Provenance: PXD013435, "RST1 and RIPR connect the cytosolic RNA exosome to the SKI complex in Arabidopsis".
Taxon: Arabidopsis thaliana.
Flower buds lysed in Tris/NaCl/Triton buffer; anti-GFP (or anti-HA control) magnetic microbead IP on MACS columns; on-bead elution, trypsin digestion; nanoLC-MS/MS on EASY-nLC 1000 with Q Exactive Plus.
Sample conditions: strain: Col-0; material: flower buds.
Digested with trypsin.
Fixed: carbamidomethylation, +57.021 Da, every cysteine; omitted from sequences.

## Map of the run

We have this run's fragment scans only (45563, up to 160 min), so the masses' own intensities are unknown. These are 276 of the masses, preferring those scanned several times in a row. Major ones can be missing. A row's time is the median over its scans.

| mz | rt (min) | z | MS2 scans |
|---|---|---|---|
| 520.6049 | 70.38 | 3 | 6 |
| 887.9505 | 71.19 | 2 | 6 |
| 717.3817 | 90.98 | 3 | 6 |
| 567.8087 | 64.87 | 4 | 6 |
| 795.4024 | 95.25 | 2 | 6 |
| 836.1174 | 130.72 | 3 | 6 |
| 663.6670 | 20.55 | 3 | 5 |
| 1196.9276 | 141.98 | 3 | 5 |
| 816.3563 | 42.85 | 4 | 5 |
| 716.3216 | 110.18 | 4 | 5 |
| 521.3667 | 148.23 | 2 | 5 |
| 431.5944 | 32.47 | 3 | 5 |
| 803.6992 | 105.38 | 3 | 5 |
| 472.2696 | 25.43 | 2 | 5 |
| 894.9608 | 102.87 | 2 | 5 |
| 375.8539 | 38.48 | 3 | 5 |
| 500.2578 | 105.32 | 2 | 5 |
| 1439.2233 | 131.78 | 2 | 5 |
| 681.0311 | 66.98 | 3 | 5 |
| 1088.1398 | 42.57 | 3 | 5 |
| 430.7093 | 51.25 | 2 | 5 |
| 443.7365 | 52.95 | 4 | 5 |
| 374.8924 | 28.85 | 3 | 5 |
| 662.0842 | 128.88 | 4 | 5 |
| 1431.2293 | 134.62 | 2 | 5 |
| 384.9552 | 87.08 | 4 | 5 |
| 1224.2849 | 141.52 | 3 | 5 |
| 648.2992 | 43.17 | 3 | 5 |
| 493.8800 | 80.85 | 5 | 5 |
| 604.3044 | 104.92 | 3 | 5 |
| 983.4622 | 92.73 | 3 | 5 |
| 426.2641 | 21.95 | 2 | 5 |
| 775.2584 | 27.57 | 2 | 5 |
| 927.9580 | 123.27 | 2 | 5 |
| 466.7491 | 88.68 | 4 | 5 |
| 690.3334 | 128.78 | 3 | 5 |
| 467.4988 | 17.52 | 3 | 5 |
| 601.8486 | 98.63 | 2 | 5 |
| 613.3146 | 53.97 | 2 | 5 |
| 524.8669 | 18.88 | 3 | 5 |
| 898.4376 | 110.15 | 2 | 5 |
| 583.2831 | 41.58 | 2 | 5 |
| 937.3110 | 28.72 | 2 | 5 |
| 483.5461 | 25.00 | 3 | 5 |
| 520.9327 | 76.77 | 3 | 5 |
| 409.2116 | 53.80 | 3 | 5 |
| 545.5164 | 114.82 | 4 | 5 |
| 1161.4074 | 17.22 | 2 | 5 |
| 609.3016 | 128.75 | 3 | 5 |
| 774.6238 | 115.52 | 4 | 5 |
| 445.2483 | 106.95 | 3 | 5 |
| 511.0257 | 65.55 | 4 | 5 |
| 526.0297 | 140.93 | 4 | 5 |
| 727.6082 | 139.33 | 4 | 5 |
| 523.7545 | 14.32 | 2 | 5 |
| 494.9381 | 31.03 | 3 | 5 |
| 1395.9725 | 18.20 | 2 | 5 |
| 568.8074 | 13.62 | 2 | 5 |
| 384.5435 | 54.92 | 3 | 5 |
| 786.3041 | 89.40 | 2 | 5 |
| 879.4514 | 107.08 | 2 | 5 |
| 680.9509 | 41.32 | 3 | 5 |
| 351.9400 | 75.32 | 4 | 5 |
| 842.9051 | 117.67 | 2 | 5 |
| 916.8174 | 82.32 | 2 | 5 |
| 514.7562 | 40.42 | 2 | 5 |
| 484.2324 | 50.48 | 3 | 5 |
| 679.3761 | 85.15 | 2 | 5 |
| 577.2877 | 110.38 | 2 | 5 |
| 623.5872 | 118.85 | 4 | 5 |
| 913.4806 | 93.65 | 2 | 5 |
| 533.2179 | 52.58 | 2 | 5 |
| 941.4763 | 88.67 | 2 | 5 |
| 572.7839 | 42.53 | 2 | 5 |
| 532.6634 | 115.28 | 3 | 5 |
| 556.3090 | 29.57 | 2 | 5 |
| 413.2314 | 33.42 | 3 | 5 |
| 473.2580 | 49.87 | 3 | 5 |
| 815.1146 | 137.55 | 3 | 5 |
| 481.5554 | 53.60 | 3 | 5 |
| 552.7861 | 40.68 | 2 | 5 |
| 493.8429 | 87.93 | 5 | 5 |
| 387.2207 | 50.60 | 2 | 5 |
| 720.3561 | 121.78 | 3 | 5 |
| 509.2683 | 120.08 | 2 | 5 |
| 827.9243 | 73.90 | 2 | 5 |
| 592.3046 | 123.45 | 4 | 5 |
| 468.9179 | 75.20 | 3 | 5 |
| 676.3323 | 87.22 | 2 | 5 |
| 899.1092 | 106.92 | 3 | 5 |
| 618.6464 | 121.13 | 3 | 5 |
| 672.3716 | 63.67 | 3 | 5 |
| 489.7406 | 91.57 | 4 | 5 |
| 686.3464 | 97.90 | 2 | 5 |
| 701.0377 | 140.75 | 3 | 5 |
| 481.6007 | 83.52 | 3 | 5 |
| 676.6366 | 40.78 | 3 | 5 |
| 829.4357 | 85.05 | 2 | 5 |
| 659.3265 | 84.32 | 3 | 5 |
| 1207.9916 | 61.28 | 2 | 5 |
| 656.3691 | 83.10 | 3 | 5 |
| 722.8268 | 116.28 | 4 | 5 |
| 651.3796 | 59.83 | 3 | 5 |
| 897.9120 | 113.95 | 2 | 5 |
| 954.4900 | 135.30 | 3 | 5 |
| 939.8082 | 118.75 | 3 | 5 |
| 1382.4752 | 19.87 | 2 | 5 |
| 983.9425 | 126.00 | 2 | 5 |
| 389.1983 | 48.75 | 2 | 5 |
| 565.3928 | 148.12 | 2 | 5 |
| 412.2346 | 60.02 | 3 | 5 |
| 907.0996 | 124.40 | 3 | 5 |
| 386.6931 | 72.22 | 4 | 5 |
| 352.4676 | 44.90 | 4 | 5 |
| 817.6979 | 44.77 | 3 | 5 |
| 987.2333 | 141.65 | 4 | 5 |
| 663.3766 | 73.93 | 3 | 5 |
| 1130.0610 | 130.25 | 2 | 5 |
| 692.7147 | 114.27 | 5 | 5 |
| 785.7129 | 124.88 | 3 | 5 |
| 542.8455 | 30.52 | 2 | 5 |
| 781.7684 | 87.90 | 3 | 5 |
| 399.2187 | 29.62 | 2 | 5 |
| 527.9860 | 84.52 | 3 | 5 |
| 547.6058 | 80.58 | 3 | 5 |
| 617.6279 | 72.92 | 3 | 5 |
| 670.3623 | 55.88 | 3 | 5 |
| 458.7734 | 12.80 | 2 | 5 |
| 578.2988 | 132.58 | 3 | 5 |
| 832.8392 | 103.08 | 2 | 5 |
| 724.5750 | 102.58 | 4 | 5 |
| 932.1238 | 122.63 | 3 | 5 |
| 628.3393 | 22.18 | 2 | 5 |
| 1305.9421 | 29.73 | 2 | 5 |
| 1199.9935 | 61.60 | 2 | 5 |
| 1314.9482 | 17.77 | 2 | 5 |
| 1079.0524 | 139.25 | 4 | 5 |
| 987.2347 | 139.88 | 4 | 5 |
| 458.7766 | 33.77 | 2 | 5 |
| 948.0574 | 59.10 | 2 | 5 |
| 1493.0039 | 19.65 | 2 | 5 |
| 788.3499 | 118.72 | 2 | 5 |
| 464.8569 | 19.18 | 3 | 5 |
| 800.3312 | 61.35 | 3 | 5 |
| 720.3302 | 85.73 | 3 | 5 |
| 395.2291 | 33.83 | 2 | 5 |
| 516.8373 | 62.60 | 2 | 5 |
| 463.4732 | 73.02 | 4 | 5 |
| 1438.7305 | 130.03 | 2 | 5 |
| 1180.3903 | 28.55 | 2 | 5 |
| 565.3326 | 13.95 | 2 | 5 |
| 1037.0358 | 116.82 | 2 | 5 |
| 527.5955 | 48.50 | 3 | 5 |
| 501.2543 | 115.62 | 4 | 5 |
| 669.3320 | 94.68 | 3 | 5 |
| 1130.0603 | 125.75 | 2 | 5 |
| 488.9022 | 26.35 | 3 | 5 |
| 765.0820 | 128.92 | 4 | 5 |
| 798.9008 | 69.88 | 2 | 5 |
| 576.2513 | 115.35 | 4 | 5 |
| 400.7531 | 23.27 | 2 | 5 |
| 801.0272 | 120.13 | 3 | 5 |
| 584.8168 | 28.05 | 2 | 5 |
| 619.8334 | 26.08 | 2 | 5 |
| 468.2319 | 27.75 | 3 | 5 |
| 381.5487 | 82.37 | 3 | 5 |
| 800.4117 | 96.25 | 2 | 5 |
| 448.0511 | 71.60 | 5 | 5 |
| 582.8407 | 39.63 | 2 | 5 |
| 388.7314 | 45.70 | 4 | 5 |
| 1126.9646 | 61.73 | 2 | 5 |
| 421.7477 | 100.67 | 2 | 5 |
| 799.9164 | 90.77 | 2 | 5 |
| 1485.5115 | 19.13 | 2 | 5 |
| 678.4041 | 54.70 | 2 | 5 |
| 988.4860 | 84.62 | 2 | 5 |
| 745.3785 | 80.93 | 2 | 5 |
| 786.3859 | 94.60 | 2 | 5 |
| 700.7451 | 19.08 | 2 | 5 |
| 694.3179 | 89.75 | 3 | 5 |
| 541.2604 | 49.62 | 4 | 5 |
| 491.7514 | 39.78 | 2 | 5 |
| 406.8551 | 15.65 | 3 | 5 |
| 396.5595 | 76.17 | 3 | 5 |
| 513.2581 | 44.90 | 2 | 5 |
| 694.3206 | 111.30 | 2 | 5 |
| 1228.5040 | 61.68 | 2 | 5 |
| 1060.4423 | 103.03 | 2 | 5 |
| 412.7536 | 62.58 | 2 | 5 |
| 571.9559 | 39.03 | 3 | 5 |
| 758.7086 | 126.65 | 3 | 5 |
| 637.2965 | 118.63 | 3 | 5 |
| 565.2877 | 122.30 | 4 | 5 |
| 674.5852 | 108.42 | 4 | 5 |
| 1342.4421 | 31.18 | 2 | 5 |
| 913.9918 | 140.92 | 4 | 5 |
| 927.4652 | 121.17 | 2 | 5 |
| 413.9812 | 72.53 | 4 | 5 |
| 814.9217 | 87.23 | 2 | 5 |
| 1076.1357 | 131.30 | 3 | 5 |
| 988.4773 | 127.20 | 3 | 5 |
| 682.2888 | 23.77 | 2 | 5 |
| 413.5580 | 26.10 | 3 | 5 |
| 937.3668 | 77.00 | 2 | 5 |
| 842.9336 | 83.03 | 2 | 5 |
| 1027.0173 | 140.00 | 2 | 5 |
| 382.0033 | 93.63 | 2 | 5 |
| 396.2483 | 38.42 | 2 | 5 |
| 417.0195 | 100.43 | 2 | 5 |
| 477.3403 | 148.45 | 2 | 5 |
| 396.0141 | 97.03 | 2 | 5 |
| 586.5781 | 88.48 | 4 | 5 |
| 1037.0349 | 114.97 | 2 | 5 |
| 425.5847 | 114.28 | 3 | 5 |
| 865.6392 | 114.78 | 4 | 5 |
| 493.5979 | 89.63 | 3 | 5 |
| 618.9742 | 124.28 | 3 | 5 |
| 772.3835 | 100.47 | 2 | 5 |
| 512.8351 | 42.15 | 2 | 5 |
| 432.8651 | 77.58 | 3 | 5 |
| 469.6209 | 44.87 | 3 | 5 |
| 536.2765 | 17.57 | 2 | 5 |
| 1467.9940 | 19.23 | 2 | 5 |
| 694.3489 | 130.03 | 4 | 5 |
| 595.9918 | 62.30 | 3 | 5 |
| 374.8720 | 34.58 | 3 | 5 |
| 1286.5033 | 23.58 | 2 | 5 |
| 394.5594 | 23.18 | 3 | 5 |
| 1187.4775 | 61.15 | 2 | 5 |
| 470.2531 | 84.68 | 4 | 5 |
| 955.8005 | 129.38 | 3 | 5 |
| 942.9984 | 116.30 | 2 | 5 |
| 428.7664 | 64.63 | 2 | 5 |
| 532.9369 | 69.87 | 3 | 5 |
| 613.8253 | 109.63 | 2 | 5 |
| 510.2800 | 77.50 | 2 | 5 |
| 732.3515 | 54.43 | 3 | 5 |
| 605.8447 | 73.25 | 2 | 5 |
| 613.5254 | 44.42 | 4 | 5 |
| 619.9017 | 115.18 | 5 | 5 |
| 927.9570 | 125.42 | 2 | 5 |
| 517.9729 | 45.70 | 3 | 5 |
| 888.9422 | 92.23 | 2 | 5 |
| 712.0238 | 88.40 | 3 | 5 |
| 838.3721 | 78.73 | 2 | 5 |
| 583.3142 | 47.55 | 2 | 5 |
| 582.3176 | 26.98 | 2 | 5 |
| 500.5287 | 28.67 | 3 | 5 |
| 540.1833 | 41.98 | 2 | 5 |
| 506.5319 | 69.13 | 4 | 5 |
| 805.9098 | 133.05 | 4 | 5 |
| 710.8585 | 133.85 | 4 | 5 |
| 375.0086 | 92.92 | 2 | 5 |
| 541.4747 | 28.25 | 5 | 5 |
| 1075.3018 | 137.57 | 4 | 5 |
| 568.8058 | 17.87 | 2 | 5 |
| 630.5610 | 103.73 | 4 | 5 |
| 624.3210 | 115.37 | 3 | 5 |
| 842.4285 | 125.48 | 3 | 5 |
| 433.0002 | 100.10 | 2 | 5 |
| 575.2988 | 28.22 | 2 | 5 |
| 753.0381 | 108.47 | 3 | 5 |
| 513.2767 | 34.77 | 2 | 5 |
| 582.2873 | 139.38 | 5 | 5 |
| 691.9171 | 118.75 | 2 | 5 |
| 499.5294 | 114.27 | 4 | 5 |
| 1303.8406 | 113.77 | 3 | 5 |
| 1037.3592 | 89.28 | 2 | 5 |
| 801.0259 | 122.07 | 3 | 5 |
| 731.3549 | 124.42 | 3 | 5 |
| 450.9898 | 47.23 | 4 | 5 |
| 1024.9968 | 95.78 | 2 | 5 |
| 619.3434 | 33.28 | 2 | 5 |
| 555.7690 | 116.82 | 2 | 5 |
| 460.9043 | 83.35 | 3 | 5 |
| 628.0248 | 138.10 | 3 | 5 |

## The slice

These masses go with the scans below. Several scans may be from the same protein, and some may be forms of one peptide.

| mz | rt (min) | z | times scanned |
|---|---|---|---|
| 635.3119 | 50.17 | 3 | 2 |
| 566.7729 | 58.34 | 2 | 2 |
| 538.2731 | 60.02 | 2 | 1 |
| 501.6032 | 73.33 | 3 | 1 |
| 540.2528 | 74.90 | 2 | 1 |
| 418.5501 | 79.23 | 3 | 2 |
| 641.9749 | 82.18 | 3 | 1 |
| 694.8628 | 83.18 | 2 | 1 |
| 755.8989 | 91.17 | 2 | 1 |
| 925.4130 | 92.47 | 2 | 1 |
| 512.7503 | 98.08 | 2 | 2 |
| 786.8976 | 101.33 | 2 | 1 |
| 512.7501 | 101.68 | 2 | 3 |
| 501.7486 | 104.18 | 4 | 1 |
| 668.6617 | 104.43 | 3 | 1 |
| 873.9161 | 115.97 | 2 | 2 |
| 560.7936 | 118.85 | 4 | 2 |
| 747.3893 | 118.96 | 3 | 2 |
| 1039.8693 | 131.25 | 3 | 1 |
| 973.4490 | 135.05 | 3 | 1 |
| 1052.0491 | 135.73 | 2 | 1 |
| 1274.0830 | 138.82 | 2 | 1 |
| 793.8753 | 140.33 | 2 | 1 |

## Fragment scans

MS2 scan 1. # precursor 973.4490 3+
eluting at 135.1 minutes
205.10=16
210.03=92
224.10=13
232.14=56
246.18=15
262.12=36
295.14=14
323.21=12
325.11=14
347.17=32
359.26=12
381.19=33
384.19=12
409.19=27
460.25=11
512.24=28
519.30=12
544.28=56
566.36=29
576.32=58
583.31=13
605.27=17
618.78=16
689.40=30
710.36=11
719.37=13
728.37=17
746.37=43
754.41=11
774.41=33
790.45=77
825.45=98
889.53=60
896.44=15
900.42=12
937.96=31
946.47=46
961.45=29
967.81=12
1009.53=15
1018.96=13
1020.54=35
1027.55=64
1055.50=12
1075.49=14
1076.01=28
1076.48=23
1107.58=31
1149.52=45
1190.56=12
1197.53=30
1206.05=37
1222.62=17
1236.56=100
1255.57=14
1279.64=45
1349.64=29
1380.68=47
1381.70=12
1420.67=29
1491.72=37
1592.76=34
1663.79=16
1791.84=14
Candidate peptides:
- GFGFVNFNDEGAATAAISEMDGKELN[+0.9840]GR [very strong]
Source protein: Glycine-rich RNA-binding protein 2, mitochondrial (RBG2, Q9SVM8)
What each peak is: 205.10 [b2], 232.14 [y2], 262.12 [b3], 347.17 [y3], 381.19 [a4], 409.19 [b4], 460.25 [y4], 605.27 [b6-NH3], 618.78 [y11 2+], 774.41 [y7], 896.44 [y18 2+], 1075.49 [y21 2+], 1149.52 [y10], 1197.53 [y23-NH3 2+], 1206.05 [y23 2+], 1236.56 [y11], 1255.57 [y24 2+], 1349.64 [y12], 1420.67 [y13], 1491.72 [y14], 1592.76 [y15], 1663.79 [y16], 1791.84 [y18]

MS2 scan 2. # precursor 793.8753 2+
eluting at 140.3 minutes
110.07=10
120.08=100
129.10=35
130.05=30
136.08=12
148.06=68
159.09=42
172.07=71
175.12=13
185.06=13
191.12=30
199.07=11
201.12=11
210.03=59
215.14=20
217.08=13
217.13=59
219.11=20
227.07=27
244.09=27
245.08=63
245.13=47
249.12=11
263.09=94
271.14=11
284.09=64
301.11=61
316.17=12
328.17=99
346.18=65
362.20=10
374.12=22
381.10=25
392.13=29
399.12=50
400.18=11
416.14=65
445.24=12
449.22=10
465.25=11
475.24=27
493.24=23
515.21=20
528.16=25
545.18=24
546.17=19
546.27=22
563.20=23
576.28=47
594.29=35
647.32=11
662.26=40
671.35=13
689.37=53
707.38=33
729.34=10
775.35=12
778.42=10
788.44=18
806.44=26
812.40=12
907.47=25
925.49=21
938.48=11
Candidate peptides:
- FAPFTFTLVGNEDE [very strong]
Source protein: V-type proton ATPase subunit a2 (VHA-a2, Q9SJT7)
What each peak is: 120.08 [Imm-F], 130.05 [y1-H2O], 148.06 [y1], 191.12 [a2], 219.11 [b2], 245.08 [y2-H2O], 263.09 [y2], 271.14 [int(VGN)], 301.11 [int(GNE)], 316.17 [b3], 328.17 [int(PFT-H2O)], 346.18 [int(PFT)], 362.20 [int(FTL)], 374.12 [y3-H2O], 392.13 [y3], 400.18 [int(VGNE)], 416.14 [int(GNED)], 493.24 [int(PFTF)], 545.18 [y5-H2O], 546.17 [y5-NH3], 546.27 [b5-H2O], 563.20 [y5], 594.29 [int(PFTFT)], 662.26 [y6], 707.38 [int(PFTFTL)], 775.35 [y7], 812.40 [b7], 907.47 [b8-H2O], 925.49 [b8]

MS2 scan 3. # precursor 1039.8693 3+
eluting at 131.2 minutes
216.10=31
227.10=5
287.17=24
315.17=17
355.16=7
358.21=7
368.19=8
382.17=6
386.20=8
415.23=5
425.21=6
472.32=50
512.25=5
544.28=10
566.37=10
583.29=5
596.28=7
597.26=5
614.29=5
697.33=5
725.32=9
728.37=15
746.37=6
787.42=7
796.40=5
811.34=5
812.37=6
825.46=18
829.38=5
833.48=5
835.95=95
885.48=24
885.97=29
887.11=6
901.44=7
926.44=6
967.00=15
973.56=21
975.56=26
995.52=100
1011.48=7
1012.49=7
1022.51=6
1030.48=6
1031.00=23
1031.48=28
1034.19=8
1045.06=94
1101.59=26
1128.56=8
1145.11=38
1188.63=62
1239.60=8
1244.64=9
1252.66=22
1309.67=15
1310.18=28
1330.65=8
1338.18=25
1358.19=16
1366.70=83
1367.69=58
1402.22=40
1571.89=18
Candidate peptides:
- TGGVAGGNQSSIVGYVPSSLSNNRDIDAILR [very strong]
Source protein: Callose synthase 9 (CALS9, Q9SFU6)
What each peak is: 216.10 [b3], 287.17 [a4], 315.17 [b4], 358.21 [a5], 368.19 [b5-H2O], 386.20 [b5], 425.21 [b6-H2O], 472.32 [y4], 596.28 [b8-H2O], 597.26 [b8-NH3], 614.29 [b8], 725.32 [b9-NH3], 787.42 [y14 2+], 812.37 [b10-NH3], 829.38 [b10], 835.95 [y15 2+], 885.48 [y16 2+], 885.97 [y16 2+ iso1], 967.00 [y17 2+], 995.52 [y18 2+], 1011.48 [b12-H2O], 1012.49 [b12-NH3], 1034.19 [precursor-NH3 3+], 1045.06 [y19 2+], 1101.59 [y20 2+], 1128.56 [b13], 1145.11 [y21 2+], 1188.63 [y22 2+], 1252.66 [y23 2+], 1309.67 [y24 2+], 1330.65 [b15-H2O], 1338.18 [y25 2+], 1358.19 [y26-NH3 2+], 1366.70 [y26 2+], 1402.22 [y27 2+]

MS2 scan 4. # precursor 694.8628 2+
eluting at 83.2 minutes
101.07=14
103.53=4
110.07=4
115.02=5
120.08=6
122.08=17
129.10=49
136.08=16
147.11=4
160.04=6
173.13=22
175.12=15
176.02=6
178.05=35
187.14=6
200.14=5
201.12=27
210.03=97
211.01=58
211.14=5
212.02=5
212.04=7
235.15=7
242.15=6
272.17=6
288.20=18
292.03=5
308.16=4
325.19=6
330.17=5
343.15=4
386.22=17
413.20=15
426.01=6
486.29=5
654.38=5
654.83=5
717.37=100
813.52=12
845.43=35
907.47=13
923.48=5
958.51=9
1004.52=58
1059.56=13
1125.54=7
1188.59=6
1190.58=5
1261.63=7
Candidate peptides:
- SLETLQPYANPR [very strong]
Source protein: Protein EMBRYO SAC DEVELOPMENT ARREST 30 (EDA30, F4J2C8)
What each peak is: 101.07 [Imm-Q], 136.08 [Imm-Y], 173.13 [a2], 175.12 [y1], 201.12 [b2], 272.17 [y2], 330.17 [b3], 386.22 [y3], 413.20 [b4-H2O], 717.37 [y6], 845.43 [y7], 958.51 [y8], 1059.56 [y9], 1188.59 [y10]

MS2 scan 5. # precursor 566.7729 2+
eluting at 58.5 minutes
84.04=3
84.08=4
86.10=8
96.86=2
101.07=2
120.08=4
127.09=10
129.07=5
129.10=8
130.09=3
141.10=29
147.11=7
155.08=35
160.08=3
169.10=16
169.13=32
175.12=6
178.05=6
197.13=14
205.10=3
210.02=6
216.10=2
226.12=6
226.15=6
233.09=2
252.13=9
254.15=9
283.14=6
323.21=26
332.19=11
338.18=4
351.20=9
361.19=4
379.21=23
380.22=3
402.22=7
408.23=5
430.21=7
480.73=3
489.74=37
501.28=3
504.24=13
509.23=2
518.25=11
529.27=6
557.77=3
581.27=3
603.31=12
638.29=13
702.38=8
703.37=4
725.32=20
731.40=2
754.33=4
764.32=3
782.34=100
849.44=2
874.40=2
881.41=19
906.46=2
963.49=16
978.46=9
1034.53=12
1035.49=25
Candidate peptides:
- PGPVGSGSDFGR [strong]
What each peak is: 120.08 [Imm-F], 127.09 [a2], 155.08 [b2], 169.13 [int(PV-CO)], 175.12 [y1], 197.13 [int(PV)], 252.13 [b3], 254.15 [int(GPV)], 323.21 [a4], 351.20 [b4], 379.21 [y3], 408.23 [b5], 480.73 [y10-H2O 2+], 489.74 [y10 2+], 518.25 [y11 2+], 557.77 [precursor-H2O 2+], 581.27 [y5], 638.29 [y6], 725.32 [y7], 754.33 [b9], 764.32 [y8-H2O], 782.34 [y8], 881.41 [y9], 978.46 [y10], 1035.49 [y11]
Likely co-fragmented peptide: PAGGFVVGDGQK (2+), giving 147.11 [y1], 169.10 [b2], 226.12 [b3], 283.14 [b4], 332.19 [y3], 430.21 [b5], 504.24 [y5], 529.27 [b6], 603.31 [y6], 702.38 [y7], 963.49 [y10], 1034.53 [y11]

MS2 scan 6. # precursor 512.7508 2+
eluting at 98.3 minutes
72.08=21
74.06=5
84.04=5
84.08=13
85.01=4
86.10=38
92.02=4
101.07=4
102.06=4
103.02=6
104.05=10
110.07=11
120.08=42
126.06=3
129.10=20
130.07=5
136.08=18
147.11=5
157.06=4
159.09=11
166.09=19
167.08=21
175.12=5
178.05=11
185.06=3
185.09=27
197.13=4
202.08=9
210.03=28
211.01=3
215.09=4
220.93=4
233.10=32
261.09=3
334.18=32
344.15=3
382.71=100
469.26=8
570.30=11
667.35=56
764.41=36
Candidate peptides:
- EMPPTFFR [very strong]
Source protein: V-type proton ATPase subunit a2 (VHA-a2, Q9SJT7)
What each peak is: 74.06 [Imm-T], 84.04 [Imm-E-H2O], 102.06 [a1], 104.05 [Imm-M], 120.08 [Imm-F], 175.12 [y1], 233.10 [a2], 261.09 [b2], 334.18 [y5 2+], 382.71 [y6 2+], 469.26 [y3], 570.30 [y4], 667.35 [y5], 764.41 [y6]

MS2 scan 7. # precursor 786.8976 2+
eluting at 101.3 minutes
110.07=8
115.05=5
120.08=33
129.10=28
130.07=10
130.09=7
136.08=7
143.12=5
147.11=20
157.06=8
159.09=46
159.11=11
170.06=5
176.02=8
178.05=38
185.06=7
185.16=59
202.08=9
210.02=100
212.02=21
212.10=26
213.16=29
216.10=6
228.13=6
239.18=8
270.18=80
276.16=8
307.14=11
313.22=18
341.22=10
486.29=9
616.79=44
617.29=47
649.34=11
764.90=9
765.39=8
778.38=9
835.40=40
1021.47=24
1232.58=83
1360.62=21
Candidate peptides:
- LVGAPNWGECSALAK [very strong]
Source protein: Probable apyrase 7 (APY7, F4JSH1)
What each peak is: 129.10 [y1-H2O], 130.09 [y1-NH3], 147.11 [y1], 159.09 [Imm-W], 185.16 [a2], 212.10 [int(PN)], 213.16 [b2], 228.13 [int(VGA)], 270.18 [b3], 313.22 [y3-H2O], 341.22 [b4], 616.79 [y11 2+], 617.29 [y11 2+ iso1], 649.34 [y6], 778.38 [y7], 835.40 [y8], 1021.47 [y9], 1232.58 [y11], 1360.62 [y13]

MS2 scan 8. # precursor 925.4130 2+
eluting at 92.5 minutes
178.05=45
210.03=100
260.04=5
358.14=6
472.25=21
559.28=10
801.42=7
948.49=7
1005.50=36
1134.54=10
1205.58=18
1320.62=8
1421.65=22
Candidate peptides:
- AGNDATDAEGFELSPEAR [very strong]
Source protein: Callose synthase 9 (CALS9, Q9SFU6)
What each peak is: 358.14 [b4], 472.25 [y4], 559.28 [y5], 801.42 [y7], 948.49 [y8], 1005.50 [y9], 1134.54 [y10], 1205.58 [y11], 1320.62 [y12], 1421.65 [y13]

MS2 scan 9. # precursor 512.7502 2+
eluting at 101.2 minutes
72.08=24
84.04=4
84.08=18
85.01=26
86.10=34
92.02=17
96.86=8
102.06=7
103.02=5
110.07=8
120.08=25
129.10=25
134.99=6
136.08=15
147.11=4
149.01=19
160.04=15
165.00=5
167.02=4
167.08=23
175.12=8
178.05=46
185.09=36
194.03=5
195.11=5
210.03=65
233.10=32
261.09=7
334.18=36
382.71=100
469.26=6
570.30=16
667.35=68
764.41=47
The same precursor as scan 6, but 3 min later. The peaks in common include that scan's b2, y1, y3, y4, y5, y5 2+, y6 and y6 2+.
Candidate peptides:
- EMPPTFFR [very strong]
Source protein: V-type proton ATPase subunit a2 (VHA-a2, Q9SJT7)
What each peak is: 84.04 [Imm-E-H2O], 102.06 [a1], 120.08 [Imm-F], 175.12 [y1], 195.11 [int(PP)], 233.10 [a2], 261.09 [b2], 334.18 [y5 2+], 382.71 [y6 2+], 469.26 [y3], 570.30 [y4], 667.35 [y5], 764.41 [y6]

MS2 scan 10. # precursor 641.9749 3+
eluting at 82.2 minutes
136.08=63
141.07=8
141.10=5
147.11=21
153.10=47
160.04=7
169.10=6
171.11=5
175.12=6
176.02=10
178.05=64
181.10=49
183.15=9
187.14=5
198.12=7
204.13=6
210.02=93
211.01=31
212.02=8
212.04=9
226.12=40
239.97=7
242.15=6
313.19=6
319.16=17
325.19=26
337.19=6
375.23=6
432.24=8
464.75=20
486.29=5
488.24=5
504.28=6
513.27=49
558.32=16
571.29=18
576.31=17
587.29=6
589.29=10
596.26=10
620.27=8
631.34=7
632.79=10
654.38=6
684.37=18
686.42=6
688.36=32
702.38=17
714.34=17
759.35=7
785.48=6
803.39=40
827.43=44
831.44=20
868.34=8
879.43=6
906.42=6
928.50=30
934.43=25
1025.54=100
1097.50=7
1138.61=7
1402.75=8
Candidate peptides:
- ADAEKAQLYMDGAQIDGK [very strong]
Source protein: Serine/arginine-rich splicing factor SR45 (SR45, Q9SEE9)
What each peak is: 136.08 [Imm-Y], 147.11 [y1], 204.13 [y2], 313.19 [int(AQL)], 319.16 [y3], 432.24 [y4], 631.34 [y6], 688.36 [y7], 714.34 [b7], 803.39 [y8], 827.43 [b8], 934.43 [y9], 1097.50 [y10]

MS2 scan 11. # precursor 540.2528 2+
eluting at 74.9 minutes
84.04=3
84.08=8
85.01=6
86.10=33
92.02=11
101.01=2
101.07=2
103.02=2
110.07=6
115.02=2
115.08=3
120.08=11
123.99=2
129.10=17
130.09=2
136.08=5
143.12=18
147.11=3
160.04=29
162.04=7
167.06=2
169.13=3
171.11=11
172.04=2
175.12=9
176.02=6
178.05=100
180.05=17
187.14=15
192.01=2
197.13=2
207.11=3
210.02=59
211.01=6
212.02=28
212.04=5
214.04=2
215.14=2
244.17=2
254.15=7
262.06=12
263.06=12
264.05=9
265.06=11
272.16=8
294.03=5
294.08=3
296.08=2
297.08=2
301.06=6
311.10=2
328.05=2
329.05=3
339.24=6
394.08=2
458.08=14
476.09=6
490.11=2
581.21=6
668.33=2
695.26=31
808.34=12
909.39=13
Candidate peptides:
- GLTLNCMDR [very strong]
Source protein: N-terminal acetyltransferase A complex auxiliary subunit NAA15 (NAA15, Q8VZM1)
What each peak is: 86.10 [Imm-L/I], 143.12 [a2], 171.11 [b2], 175.12 [y1], 244.17 [a3], 254.15 [b3-H2O], 272.16 [b3], 581.21 [y4], 695.26 [y5], 808.34 [y6], 909.39 [y7]

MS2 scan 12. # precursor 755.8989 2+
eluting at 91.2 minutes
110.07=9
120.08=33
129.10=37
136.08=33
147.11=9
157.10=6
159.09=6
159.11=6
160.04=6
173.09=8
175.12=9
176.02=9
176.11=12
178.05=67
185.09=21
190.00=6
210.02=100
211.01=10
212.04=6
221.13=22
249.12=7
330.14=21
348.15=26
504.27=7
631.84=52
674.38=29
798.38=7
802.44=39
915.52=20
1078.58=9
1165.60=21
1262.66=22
Candidate peptides:
- FTPSYIQSAGVNVK [very strong]
Source protein: Phosphoenolpyruvate/phosphate translocator 1, chloroplastic (PPT1, Q8RXN3)
What each peak is: 120.08 [Imm-F], 129.10 [y1-H2O], 136.08 [Imm-Y], 147.11 [y1], 157.10 [int(GV)], 185.09 [int(PS)], 221.13 [a2], 249.12 [b2], 330.14 [int(PSY-H2O)], 348.15 [int(PSY)], 631.84 [y12 2+], 674.38 [y7], 802.44 [y8], 915.52 [y9], 1078.58 [y10], 1165.60 [y11], 1262.66 [y12]

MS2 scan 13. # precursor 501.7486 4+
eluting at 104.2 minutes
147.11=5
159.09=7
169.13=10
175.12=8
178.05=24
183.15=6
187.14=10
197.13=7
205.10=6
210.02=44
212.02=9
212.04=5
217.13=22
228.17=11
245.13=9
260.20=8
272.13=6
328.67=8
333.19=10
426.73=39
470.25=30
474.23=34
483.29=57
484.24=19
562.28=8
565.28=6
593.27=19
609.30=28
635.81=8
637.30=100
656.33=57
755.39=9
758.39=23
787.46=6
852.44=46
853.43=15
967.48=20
Candidate peptides:
- TRDTYPFGVDPVWHGTR [very strong]
Source protein: V-type proton ATPase subunit a2 (VHA-a2, Q9SJT7)
What each peak is: 159.09 [Imm-W], 169.13 [int(PV-CO)], 175.12 [y1], 197.13 [int(PV)], 205.10 [int(FG)], 217.13 [int(PF-CO)], 245.13 [int(PF)], 272.13 [int(GVD)], 328.67 [y5 2+], 333.19 [y3], 426.73 [y7 2+], 470.25 [y4], 474.23 [b4], 484.24 [y8 2+], 562.28 [y10 2+], 609.30 [a5], 635.81 [y11 2+], 637.30 [b5], 656.33 [y5], 755.39 [y6], 852.44 [y7], 967.48 [y8]

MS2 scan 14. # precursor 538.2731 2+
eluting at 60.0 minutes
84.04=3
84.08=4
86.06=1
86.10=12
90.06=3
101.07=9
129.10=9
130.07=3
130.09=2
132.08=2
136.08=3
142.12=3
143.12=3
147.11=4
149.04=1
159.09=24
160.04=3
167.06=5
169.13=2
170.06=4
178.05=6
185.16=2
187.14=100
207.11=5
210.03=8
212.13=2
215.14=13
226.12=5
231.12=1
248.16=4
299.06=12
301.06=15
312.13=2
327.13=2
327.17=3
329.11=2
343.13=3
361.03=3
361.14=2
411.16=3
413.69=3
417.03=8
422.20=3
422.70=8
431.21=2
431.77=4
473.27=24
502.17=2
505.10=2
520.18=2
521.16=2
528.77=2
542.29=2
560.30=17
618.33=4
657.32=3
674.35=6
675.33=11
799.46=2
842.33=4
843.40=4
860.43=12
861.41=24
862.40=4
Candidate peptides: unidentified

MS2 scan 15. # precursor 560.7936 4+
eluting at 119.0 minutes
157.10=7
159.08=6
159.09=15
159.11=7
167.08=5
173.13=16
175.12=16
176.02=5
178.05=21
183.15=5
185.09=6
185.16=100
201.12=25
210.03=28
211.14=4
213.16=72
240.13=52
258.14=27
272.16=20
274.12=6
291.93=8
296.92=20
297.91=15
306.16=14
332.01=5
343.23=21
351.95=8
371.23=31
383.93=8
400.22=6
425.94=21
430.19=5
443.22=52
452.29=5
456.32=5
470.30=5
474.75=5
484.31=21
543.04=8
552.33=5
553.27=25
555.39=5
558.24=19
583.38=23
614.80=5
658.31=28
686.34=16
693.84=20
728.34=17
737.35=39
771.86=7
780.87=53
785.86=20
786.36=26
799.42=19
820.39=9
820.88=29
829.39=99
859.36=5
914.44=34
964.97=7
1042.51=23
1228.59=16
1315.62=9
Candidate peptides:
- VLVTGLPSSASWQDLKDHMR [very strong]
Source protein: Serine/arginine-rich-splicing factor SR34 (SR34, O22315)
What each peak is: 157.10 [int(PS-CO)], 159.08 [int(TG)], 159.09 [Imm-W], 167.08 [int(PS-H2O)], 173.13 [int(VT-CO)], 175.12 [y1], 183.15 [int(LP-CO)], 185.09 [int(PS)], 185.16 [a2], 201.12 [int(VT)], 211.14 [int(LP)], 213.16 [b2], 240.13 [int(VTG-H2O)], 258.14 [int(VTG)], 272.16 [int(TGL)], 306.16 [y2], 400.22 [y6 2+], 443.22 [y3], 452.29 [b5-H2O], 470.30 [b5], 553.27 [y14 3+], 555.39 [a6], 558.24 [y4], 583.38 [b6], 614.80 [y9 2+], 658.31 [y10 2+], 686.34 [y5], 693.84 [y11 2+], 728.34 [y12-H2O 2+], 737.35 [y12 2+], 771.86 [y13-H2O 2+], 780.87 [y13 2+], 799.42 [y6], 820.39 [y14-H2O 2+], 820.88 [y14-NH3 2+], 829.39 [y14 2+], 914.44 [y7], 964.97 [y17 2+], 1042.51 [y8], 1228.59 [y9], 1315.62 [y10]

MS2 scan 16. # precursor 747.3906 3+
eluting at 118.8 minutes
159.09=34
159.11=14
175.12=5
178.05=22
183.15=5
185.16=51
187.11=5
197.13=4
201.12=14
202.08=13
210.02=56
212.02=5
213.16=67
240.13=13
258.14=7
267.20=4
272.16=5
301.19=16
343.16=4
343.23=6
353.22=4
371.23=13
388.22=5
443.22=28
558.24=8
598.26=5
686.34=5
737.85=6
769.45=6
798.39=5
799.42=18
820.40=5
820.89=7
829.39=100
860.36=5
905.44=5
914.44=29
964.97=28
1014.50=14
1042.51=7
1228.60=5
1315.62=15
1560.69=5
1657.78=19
The same neutral mass as scan 15, at another charge and at about the same time. The peaks in common include that scan's y5, y6, y7, y8, y9, y10, y14 2+ and y17 2+.
Candidate peptides:
- VLVTGLPSSASWQDLKDHMR [very strong]
Source protein: Serine/arginine-rich-splicing factor SR34 (SR34, O22315)
What each peak is: 159.09 [Imm-W], 175.12 [y1], 185.16 [a2], 201.12 [int(VT)], 213.16 [b2], 240.13 [int(VTG-H2O)], 258.14 [int(VTG)], 272.16 [int(TGL)], 343.16 [int(PSSA)], 371.23 [int(LVTG)], 443.22 [y3], 558.24 [y4], 686.34 [y5], 799.42 [y6], 820.40 [y14-H2O 2+], 820.89 [y14-NH3 2+], 829.39 [y14 2+], 905.44 [y16-H2O 2+], 914.44 [y7], 964.97 [y17 2+], 1014.50 [y18 2+], 1042.51 [y8], 1228.60 [y9], 1315.62 [y10], 1657.78 [y14]

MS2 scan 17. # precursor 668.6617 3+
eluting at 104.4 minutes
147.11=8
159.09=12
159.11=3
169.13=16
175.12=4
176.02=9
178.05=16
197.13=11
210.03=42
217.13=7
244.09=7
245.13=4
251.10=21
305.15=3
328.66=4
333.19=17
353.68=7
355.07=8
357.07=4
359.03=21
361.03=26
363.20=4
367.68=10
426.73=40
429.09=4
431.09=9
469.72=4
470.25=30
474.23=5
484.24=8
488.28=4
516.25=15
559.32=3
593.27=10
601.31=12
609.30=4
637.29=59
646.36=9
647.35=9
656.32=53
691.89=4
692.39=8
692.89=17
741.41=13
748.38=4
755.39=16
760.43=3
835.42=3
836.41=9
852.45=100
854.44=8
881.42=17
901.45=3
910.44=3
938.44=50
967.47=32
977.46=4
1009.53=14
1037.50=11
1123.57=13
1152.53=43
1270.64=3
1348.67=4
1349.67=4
Same neutral mass as scan 13, in a different charge state and at about the same time. The peaks in common include that scan's y4, y5, y5 2+, y6, y7, y7 2+, y8 and y8 2+.
Candidate peptides:
- TRDTYPFGVDPVWHGTR [very strong]
Source protein: V-type proton ATPase subunit a2 (VHA-a2, Q9SJT7)
What each peak is: 159.09 [Imm-W], 169.13 [int(PV-CO)], 175.12 [y1], 197.13 [int(PV)], 217.13 [int(PF-CO)], 245.13 [int(PF)], 328.66 [y5 2+], 333.19 [y3], 367.68 [b6 2+], 426.73 [y7 2+], 469.72 [b8 2+], 470.25 [y4], 474.23 [b4], 484.24 [y8 2+], 516.25 [int(PFGVD)], 609.30 [a5], 637.29 [b5], 656.32 [y5], 755.39 [y6], 835.42 [y7-NH3], 836.41 [b14 2+], 852.45 [y7], 881.42 [b7], 910.44 [a8], 938.44 [b8], 967.47 [y8], 1037.50 [b9], 1123.57 [y10], 1152.53 [b10], 1270.64 [y11], 1349.67 [y12-H2O]

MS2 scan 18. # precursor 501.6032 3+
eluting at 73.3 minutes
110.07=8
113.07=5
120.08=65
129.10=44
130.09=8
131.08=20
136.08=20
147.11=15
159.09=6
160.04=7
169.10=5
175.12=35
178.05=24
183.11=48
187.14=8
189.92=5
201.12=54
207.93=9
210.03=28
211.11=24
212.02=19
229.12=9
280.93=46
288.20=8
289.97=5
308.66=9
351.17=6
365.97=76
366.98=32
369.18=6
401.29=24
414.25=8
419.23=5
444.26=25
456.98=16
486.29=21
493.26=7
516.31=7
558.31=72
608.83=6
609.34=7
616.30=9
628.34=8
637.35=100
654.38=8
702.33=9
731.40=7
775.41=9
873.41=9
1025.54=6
Candidate peptides:
- EVGTIDRSQDILR picked at isotope +1 [very strong]
Source protein: Callose synthase 9 (CALS9, Q9SFU6)
What each peak is: 175.12 [y1], 201.12 [a2], 211.11 [b2-H2O], 229.12 [b2], 288.20 [y2], 369.18 [b4-H2O], 401.29 [y3], 444.26 [y7 2+], 493.26 [y8-NH3 2+], 516.31 [y4], 558.31 [y9 2+], 608.83 [y10 2+], 609.34 [y10 2+ iso1], 628.34 [y11-H2O 2+], 637.35 [y11 2+], 731.40 [y6]

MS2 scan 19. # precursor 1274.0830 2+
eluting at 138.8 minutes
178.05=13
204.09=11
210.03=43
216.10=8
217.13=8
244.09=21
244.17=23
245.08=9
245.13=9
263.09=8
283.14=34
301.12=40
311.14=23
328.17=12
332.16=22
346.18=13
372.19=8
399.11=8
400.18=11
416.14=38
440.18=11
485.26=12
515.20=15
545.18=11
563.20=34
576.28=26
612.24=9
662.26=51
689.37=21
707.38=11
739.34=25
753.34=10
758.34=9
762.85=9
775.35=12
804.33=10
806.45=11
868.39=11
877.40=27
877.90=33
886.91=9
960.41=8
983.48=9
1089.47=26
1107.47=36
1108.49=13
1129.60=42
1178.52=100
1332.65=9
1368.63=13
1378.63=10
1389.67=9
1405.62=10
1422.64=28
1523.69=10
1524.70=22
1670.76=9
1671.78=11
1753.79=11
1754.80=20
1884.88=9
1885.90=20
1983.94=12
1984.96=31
Candidate peptides:
- FYEGDGYKFAPFTFTLVGNEDE picked at isotope +1 [very strong]
Source protein: V-type proton ATPase subunit a2 (VHA-a2, Q9SJT7)
What each peak is: 216.10 [int(NE-CO)], 217.13 [int(PF-CO)], 244.09 [int(NE)], 245.08 [y2-H2O], 245.13 [int(PF)], 263.09 [y2], 283.14 [a2], 301.12 [int(GNE)], 311.14 [b2], 328.17 [int(PFT-H2O)], 346.18 [int(PFT)], 400.18 [int(VGNE)], 416.14 [int(GNED)], 440.18 [b3], 545.18 [y5-H2O], 563.20 [y5], 612.24 [b5], 662.26 [y6], 707.38 [int(PFTFTL)], 753.34 [b13-H2O 2+], 775.35 [y7], 877.40 [b15-H2O 2+], 877.90 [b15-NH3 2+], 960.41 [b8], 983.48 [b17-H2O 2+], 1089.47 [b9-H2O], 1107.47 [b9], 1178.52 [b10], 1368.63 [y12], 1405.62 [b12-NH3], 1422.64 [b12], 1523.69 [b13], 1524.70 [b13 iso1], 1670.76 [b14], 1671.78 [b14 iso1], 1753.79 [b15-H2O], 1754.80 [b15-H2O iso1], 1884.88 [b16], 1885.90 [b16 iso1], 1983.94 [b17], 1984.96 [b17 iso1]

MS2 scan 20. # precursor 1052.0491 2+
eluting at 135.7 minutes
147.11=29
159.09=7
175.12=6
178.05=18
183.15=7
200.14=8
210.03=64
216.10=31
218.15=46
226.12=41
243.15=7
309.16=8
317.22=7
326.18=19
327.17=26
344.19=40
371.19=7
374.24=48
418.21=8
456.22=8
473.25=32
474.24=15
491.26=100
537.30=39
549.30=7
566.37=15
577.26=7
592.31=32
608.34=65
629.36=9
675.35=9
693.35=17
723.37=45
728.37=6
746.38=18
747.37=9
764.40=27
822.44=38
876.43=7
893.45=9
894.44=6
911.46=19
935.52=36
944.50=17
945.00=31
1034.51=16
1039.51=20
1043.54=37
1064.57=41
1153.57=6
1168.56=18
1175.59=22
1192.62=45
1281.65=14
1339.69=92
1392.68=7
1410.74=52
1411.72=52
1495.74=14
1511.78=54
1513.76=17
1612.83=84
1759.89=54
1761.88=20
Candidate peptides:
- TNKFTTAFQEIVDAYGVAK [strong]
Source protein: V-type proton ATPase subunit a2 (VHA-a2, Q9SJT7)
What each peak is: 147.11 [y1], 200.14 [y2-H2O], 216.10 [b2], 218.15 [y2], 243.15 [int(NK)], 317.22 [y3], 326.18 [b3-H2O], 327.17 [b3-NH3], 344.19 [b3], 371.19 [int(QEI)], 374.24 [y4], 473.25 [b4-H2O], 474.24 [b4-NH3], 491.26 [b4], 537.30 [y5], 592.31 [b5], 608.34 [y6], 675.35 [b6-H2O], 693.35 [b6], 723.37 [y7], 746.38 [b7-H2O], 747.37 [b7-NH3], 764.40 [b7], 822.44 [y8], 893.45 [b8-H2O], 894.44 [b8-NH3], 911.46 [b8], 935.52 [y9], 944.50 [y17 2+], 945.00 [y17 2+ iso1], 1039.51 [b9], 1043.54 [precursor-NH3 2+], 1064.57 [y10], 1168.56 [b10], 1175.59 [y11-NH3], 1192.62 [y11], 1281.65 [b11], 1339.69 [y12], 1410.74 [y13], 1495.74 [b13], 1511.78 [y14], 1612.83 [y15], 1759.89 [y16]

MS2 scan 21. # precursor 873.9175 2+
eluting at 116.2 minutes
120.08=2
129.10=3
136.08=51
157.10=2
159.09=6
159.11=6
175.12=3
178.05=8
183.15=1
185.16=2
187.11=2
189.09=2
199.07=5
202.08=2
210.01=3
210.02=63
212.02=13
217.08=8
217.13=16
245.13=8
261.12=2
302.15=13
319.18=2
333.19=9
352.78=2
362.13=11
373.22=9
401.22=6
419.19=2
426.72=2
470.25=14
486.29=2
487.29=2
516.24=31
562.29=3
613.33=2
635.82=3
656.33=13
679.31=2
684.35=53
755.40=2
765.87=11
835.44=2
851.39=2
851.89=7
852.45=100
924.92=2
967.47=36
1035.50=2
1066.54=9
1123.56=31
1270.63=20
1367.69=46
Relative to scan 17, the neutral mass is about 257.14 Da lighter. Recurring here: that scan's y4, y5, y6, y7, y7 2+, y8, y10 and y11. Shifted by that mass: that scan's b4 to 217.08 (b2 here).
Candidate peptides:
- DTYPFGVDPVWHGTR [very strong]
Source protein: V-type proton ATPase subunit a2 (VHA-a2, Q9SJT7)
What each peak is: 120.08 [Imm-F], 129.10 [int(GV-CO)], 136.08 [Imm-Y], 157.10 [int(GV)], 159.09 [Imm-W], 175.12 [y1], 189.09 [a2], 199.07 [b2-H2O], 217.08 [b2], 217.13 [int(PF-CO)], 245.13 [int(PF)], 261.12 [int(YP)], 302.15 [int(PFG)], 333.19 [y3], 362.13 [b3-H2O], 401.22 [int(PFGV)], 419.19 [int(FGVD)], 426.72 [y7 2+], 470.25 [y4], 516.24 [int(PFGVD)], 562.29 [y10 2+], 635.82 [y11 2+], 656.33 [y5], 684.35 [y12 2+], 755.40 [y6], 765.87 [y13 2+], 852.45 [y7], 967.47 [y8], 1066.54 [y9], 1123.56 [y10], 1270.63 [y11], 1367.69 [y12]

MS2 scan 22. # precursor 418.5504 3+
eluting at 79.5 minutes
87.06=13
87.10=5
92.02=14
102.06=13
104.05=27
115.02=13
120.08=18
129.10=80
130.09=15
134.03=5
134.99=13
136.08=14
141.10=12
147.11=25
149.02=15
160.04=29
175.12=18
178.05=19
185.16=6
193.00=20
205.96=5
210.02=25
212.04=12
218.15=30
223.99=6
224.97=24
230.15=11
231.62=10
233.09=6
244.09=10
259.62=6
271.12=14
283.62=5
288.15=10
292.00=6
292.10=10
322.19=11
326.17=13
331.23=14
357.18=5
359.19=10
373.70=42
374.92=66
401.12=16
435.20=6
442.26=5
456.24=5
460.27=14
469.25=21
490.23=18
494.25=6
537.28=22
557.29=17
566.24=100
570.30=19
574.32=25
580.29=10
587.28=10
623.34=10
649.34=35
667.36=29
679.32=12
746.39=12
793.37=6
Against scan 6, the neutral mass is about 229.14 Da heavier. The peaks in common include scan 6's y1, y3, y4 and y5. Moved by the same mass: scan 6's b2 to 490.23 (b4 here).
Candidate peptides:
- TKEMPPTFFR [very strong]
Source protein: V-type proton ATPase subunit a2 (VHA-a2, Q9SJT7)
What each peak is: 102.06 [Imm-E], 104.05 [Imm-M], 120.08 [Imm-F], 175.12 [y1], 230.15 [b2], 322.19 [y2], 359.19 [b3], 373.70 [y6-H2O 2+], 469.25 [y3], 490.23 [b4], 570.30 [y4], 587.28 [b5], 649.34 [y5-H2O], 667.36 [y5], 746.39 [y6-H2O]

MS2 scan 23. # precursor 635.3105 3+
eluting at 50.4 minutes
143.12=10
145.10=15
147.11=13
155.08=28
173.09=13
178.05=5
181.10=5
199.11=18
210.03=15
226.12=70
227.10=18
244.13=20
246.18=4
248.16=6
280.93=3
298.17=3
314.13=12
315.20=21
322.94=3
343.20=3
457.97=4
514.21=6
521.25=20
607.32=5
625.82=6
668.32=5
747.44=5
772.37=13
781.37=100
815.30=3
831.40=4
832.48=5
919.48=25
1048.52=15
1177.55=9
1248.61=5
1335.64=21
Candidate peptides:
- ATAVPESAEEGDNSGKLTK [very strong]
Source protein: Phosphoenolpyruvate/phosphate translocator 1, chloroplastic (PPT1, Q8RXN3)
What each peak is: 145.10 [a2], 147.11 [y1], 155.08 [b2-H2O], 173.09 [b2], 199.11 [int(PE-CO)], 226.12 [b3-H2O], 227.10 [int(PE)], 244.13 [b3], 248.16 [y2], 314.13 [int(PES)], 315.20 [a4], 343.20 [b4], 514.21 [int(PESAE)], 668.32 [y13 2+], 747.44 [y7], 772.37 [y15-H2O 2+], 781.37 [y15 2+], 919.48 [y9], 1048.52 [y10], 1248.61 [y12], 1335.64 [y13]

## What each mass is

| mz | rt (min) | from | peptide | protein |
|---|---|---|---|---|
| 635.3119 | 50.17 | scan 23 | ATAVPESAEEGDNSGKLTK | PPT1 |
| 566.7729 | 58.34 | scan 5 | PGPVGSGSDFGR | - |
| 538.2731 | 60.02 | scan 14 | unlabelled | - |
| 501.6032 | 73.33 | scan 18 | EVGTIDRSQDILR picked at isotope +1 | CALS9 |
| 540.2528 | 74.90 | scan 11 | GLTLNCMDR | NAA15 |
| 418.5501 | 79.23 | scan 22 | TKEMPPTFFR | VHA-a2 |
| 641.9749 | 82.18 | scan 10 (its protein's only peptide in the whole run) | ADAEKAQLYMDGAQIDGK | SR45 (rests on one peptide) |
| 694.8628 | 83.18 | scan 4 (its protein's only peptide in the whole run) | SLETLQPYANPR | EDA30 (rests on one peptide) |
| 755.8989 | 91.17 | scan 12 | FTPSYIQSAGVNVK | PPT1 |
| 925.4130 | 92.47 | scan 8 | AGNDATDAEGFELSPEAR | CALS9 |
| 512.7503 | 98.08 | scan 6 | EMPPTFFR | VHA-a2 |
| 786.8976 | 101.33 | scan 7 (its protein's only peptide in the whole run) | LVGAPNWGECSALAK | APY7 (rests on one peptide) |
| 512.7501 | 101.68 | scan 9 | EMPPTFFR | VHA-a2 |
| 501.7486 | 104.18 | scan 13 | TRDTYPFGVDPVWHGTR | VHA-a2 |
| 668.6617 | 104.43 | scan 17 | TRDTYPFGVDPVWHGTR | VHA-a2 |
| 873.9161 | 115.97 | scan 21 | DTYPFGVDPVWHGTR | VHA-a2 |
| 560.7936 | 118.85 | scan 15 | VLVTGLPSSASWQDLKDHMR | SR34 |
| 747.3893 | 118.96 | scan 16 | VLVTGLPSSASWQDLKDHMR | SR34 |
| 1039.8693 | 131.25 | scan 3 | TGGVAGGNQSSIVGYVPSSLSNNRDIDAILR | CALS9 |
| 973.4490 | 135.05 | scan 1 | GFGFVNFNDEGAATAAISEMDGKELN[+0.9840]GR | RBG2 |
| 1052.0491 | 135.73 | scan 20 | TNKFTTAFQEIVDAYGVAK | VHA-a2 |
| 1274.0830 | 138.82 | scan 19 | FYEGDGYKFAPFTFTLVGNEDE picked at isotope +1 | VHA-a2 |
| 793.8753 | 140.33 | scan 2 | FAPFTFTLVGNEDE | VHA-a2 |

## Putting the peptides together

- Scans 2, 6, 9, 13, 17, 19, 20, 21 and 22: 7 peptides of V-type proton ATPase subunit a2 (VHA-a2, Q9SJT7). These scans cover residues 381-409, 521-537 and 800-821 of its 821 residues.
- Scans 3, 8 and 18: 3 peptides of Callose synthase 9 (CALS9, Q9SFU6). These scans cover residues 21-51, 106-118 and 1158-1175 of its 1890 residues.
- Scans 12 and 23: 2 peptides of Phosphoenolpyruvate/phosphate translocator 1, chloroplastic (PPT1, Q8RXN3). These scans cover residues 86-104 and 309-322 of its 408 residues.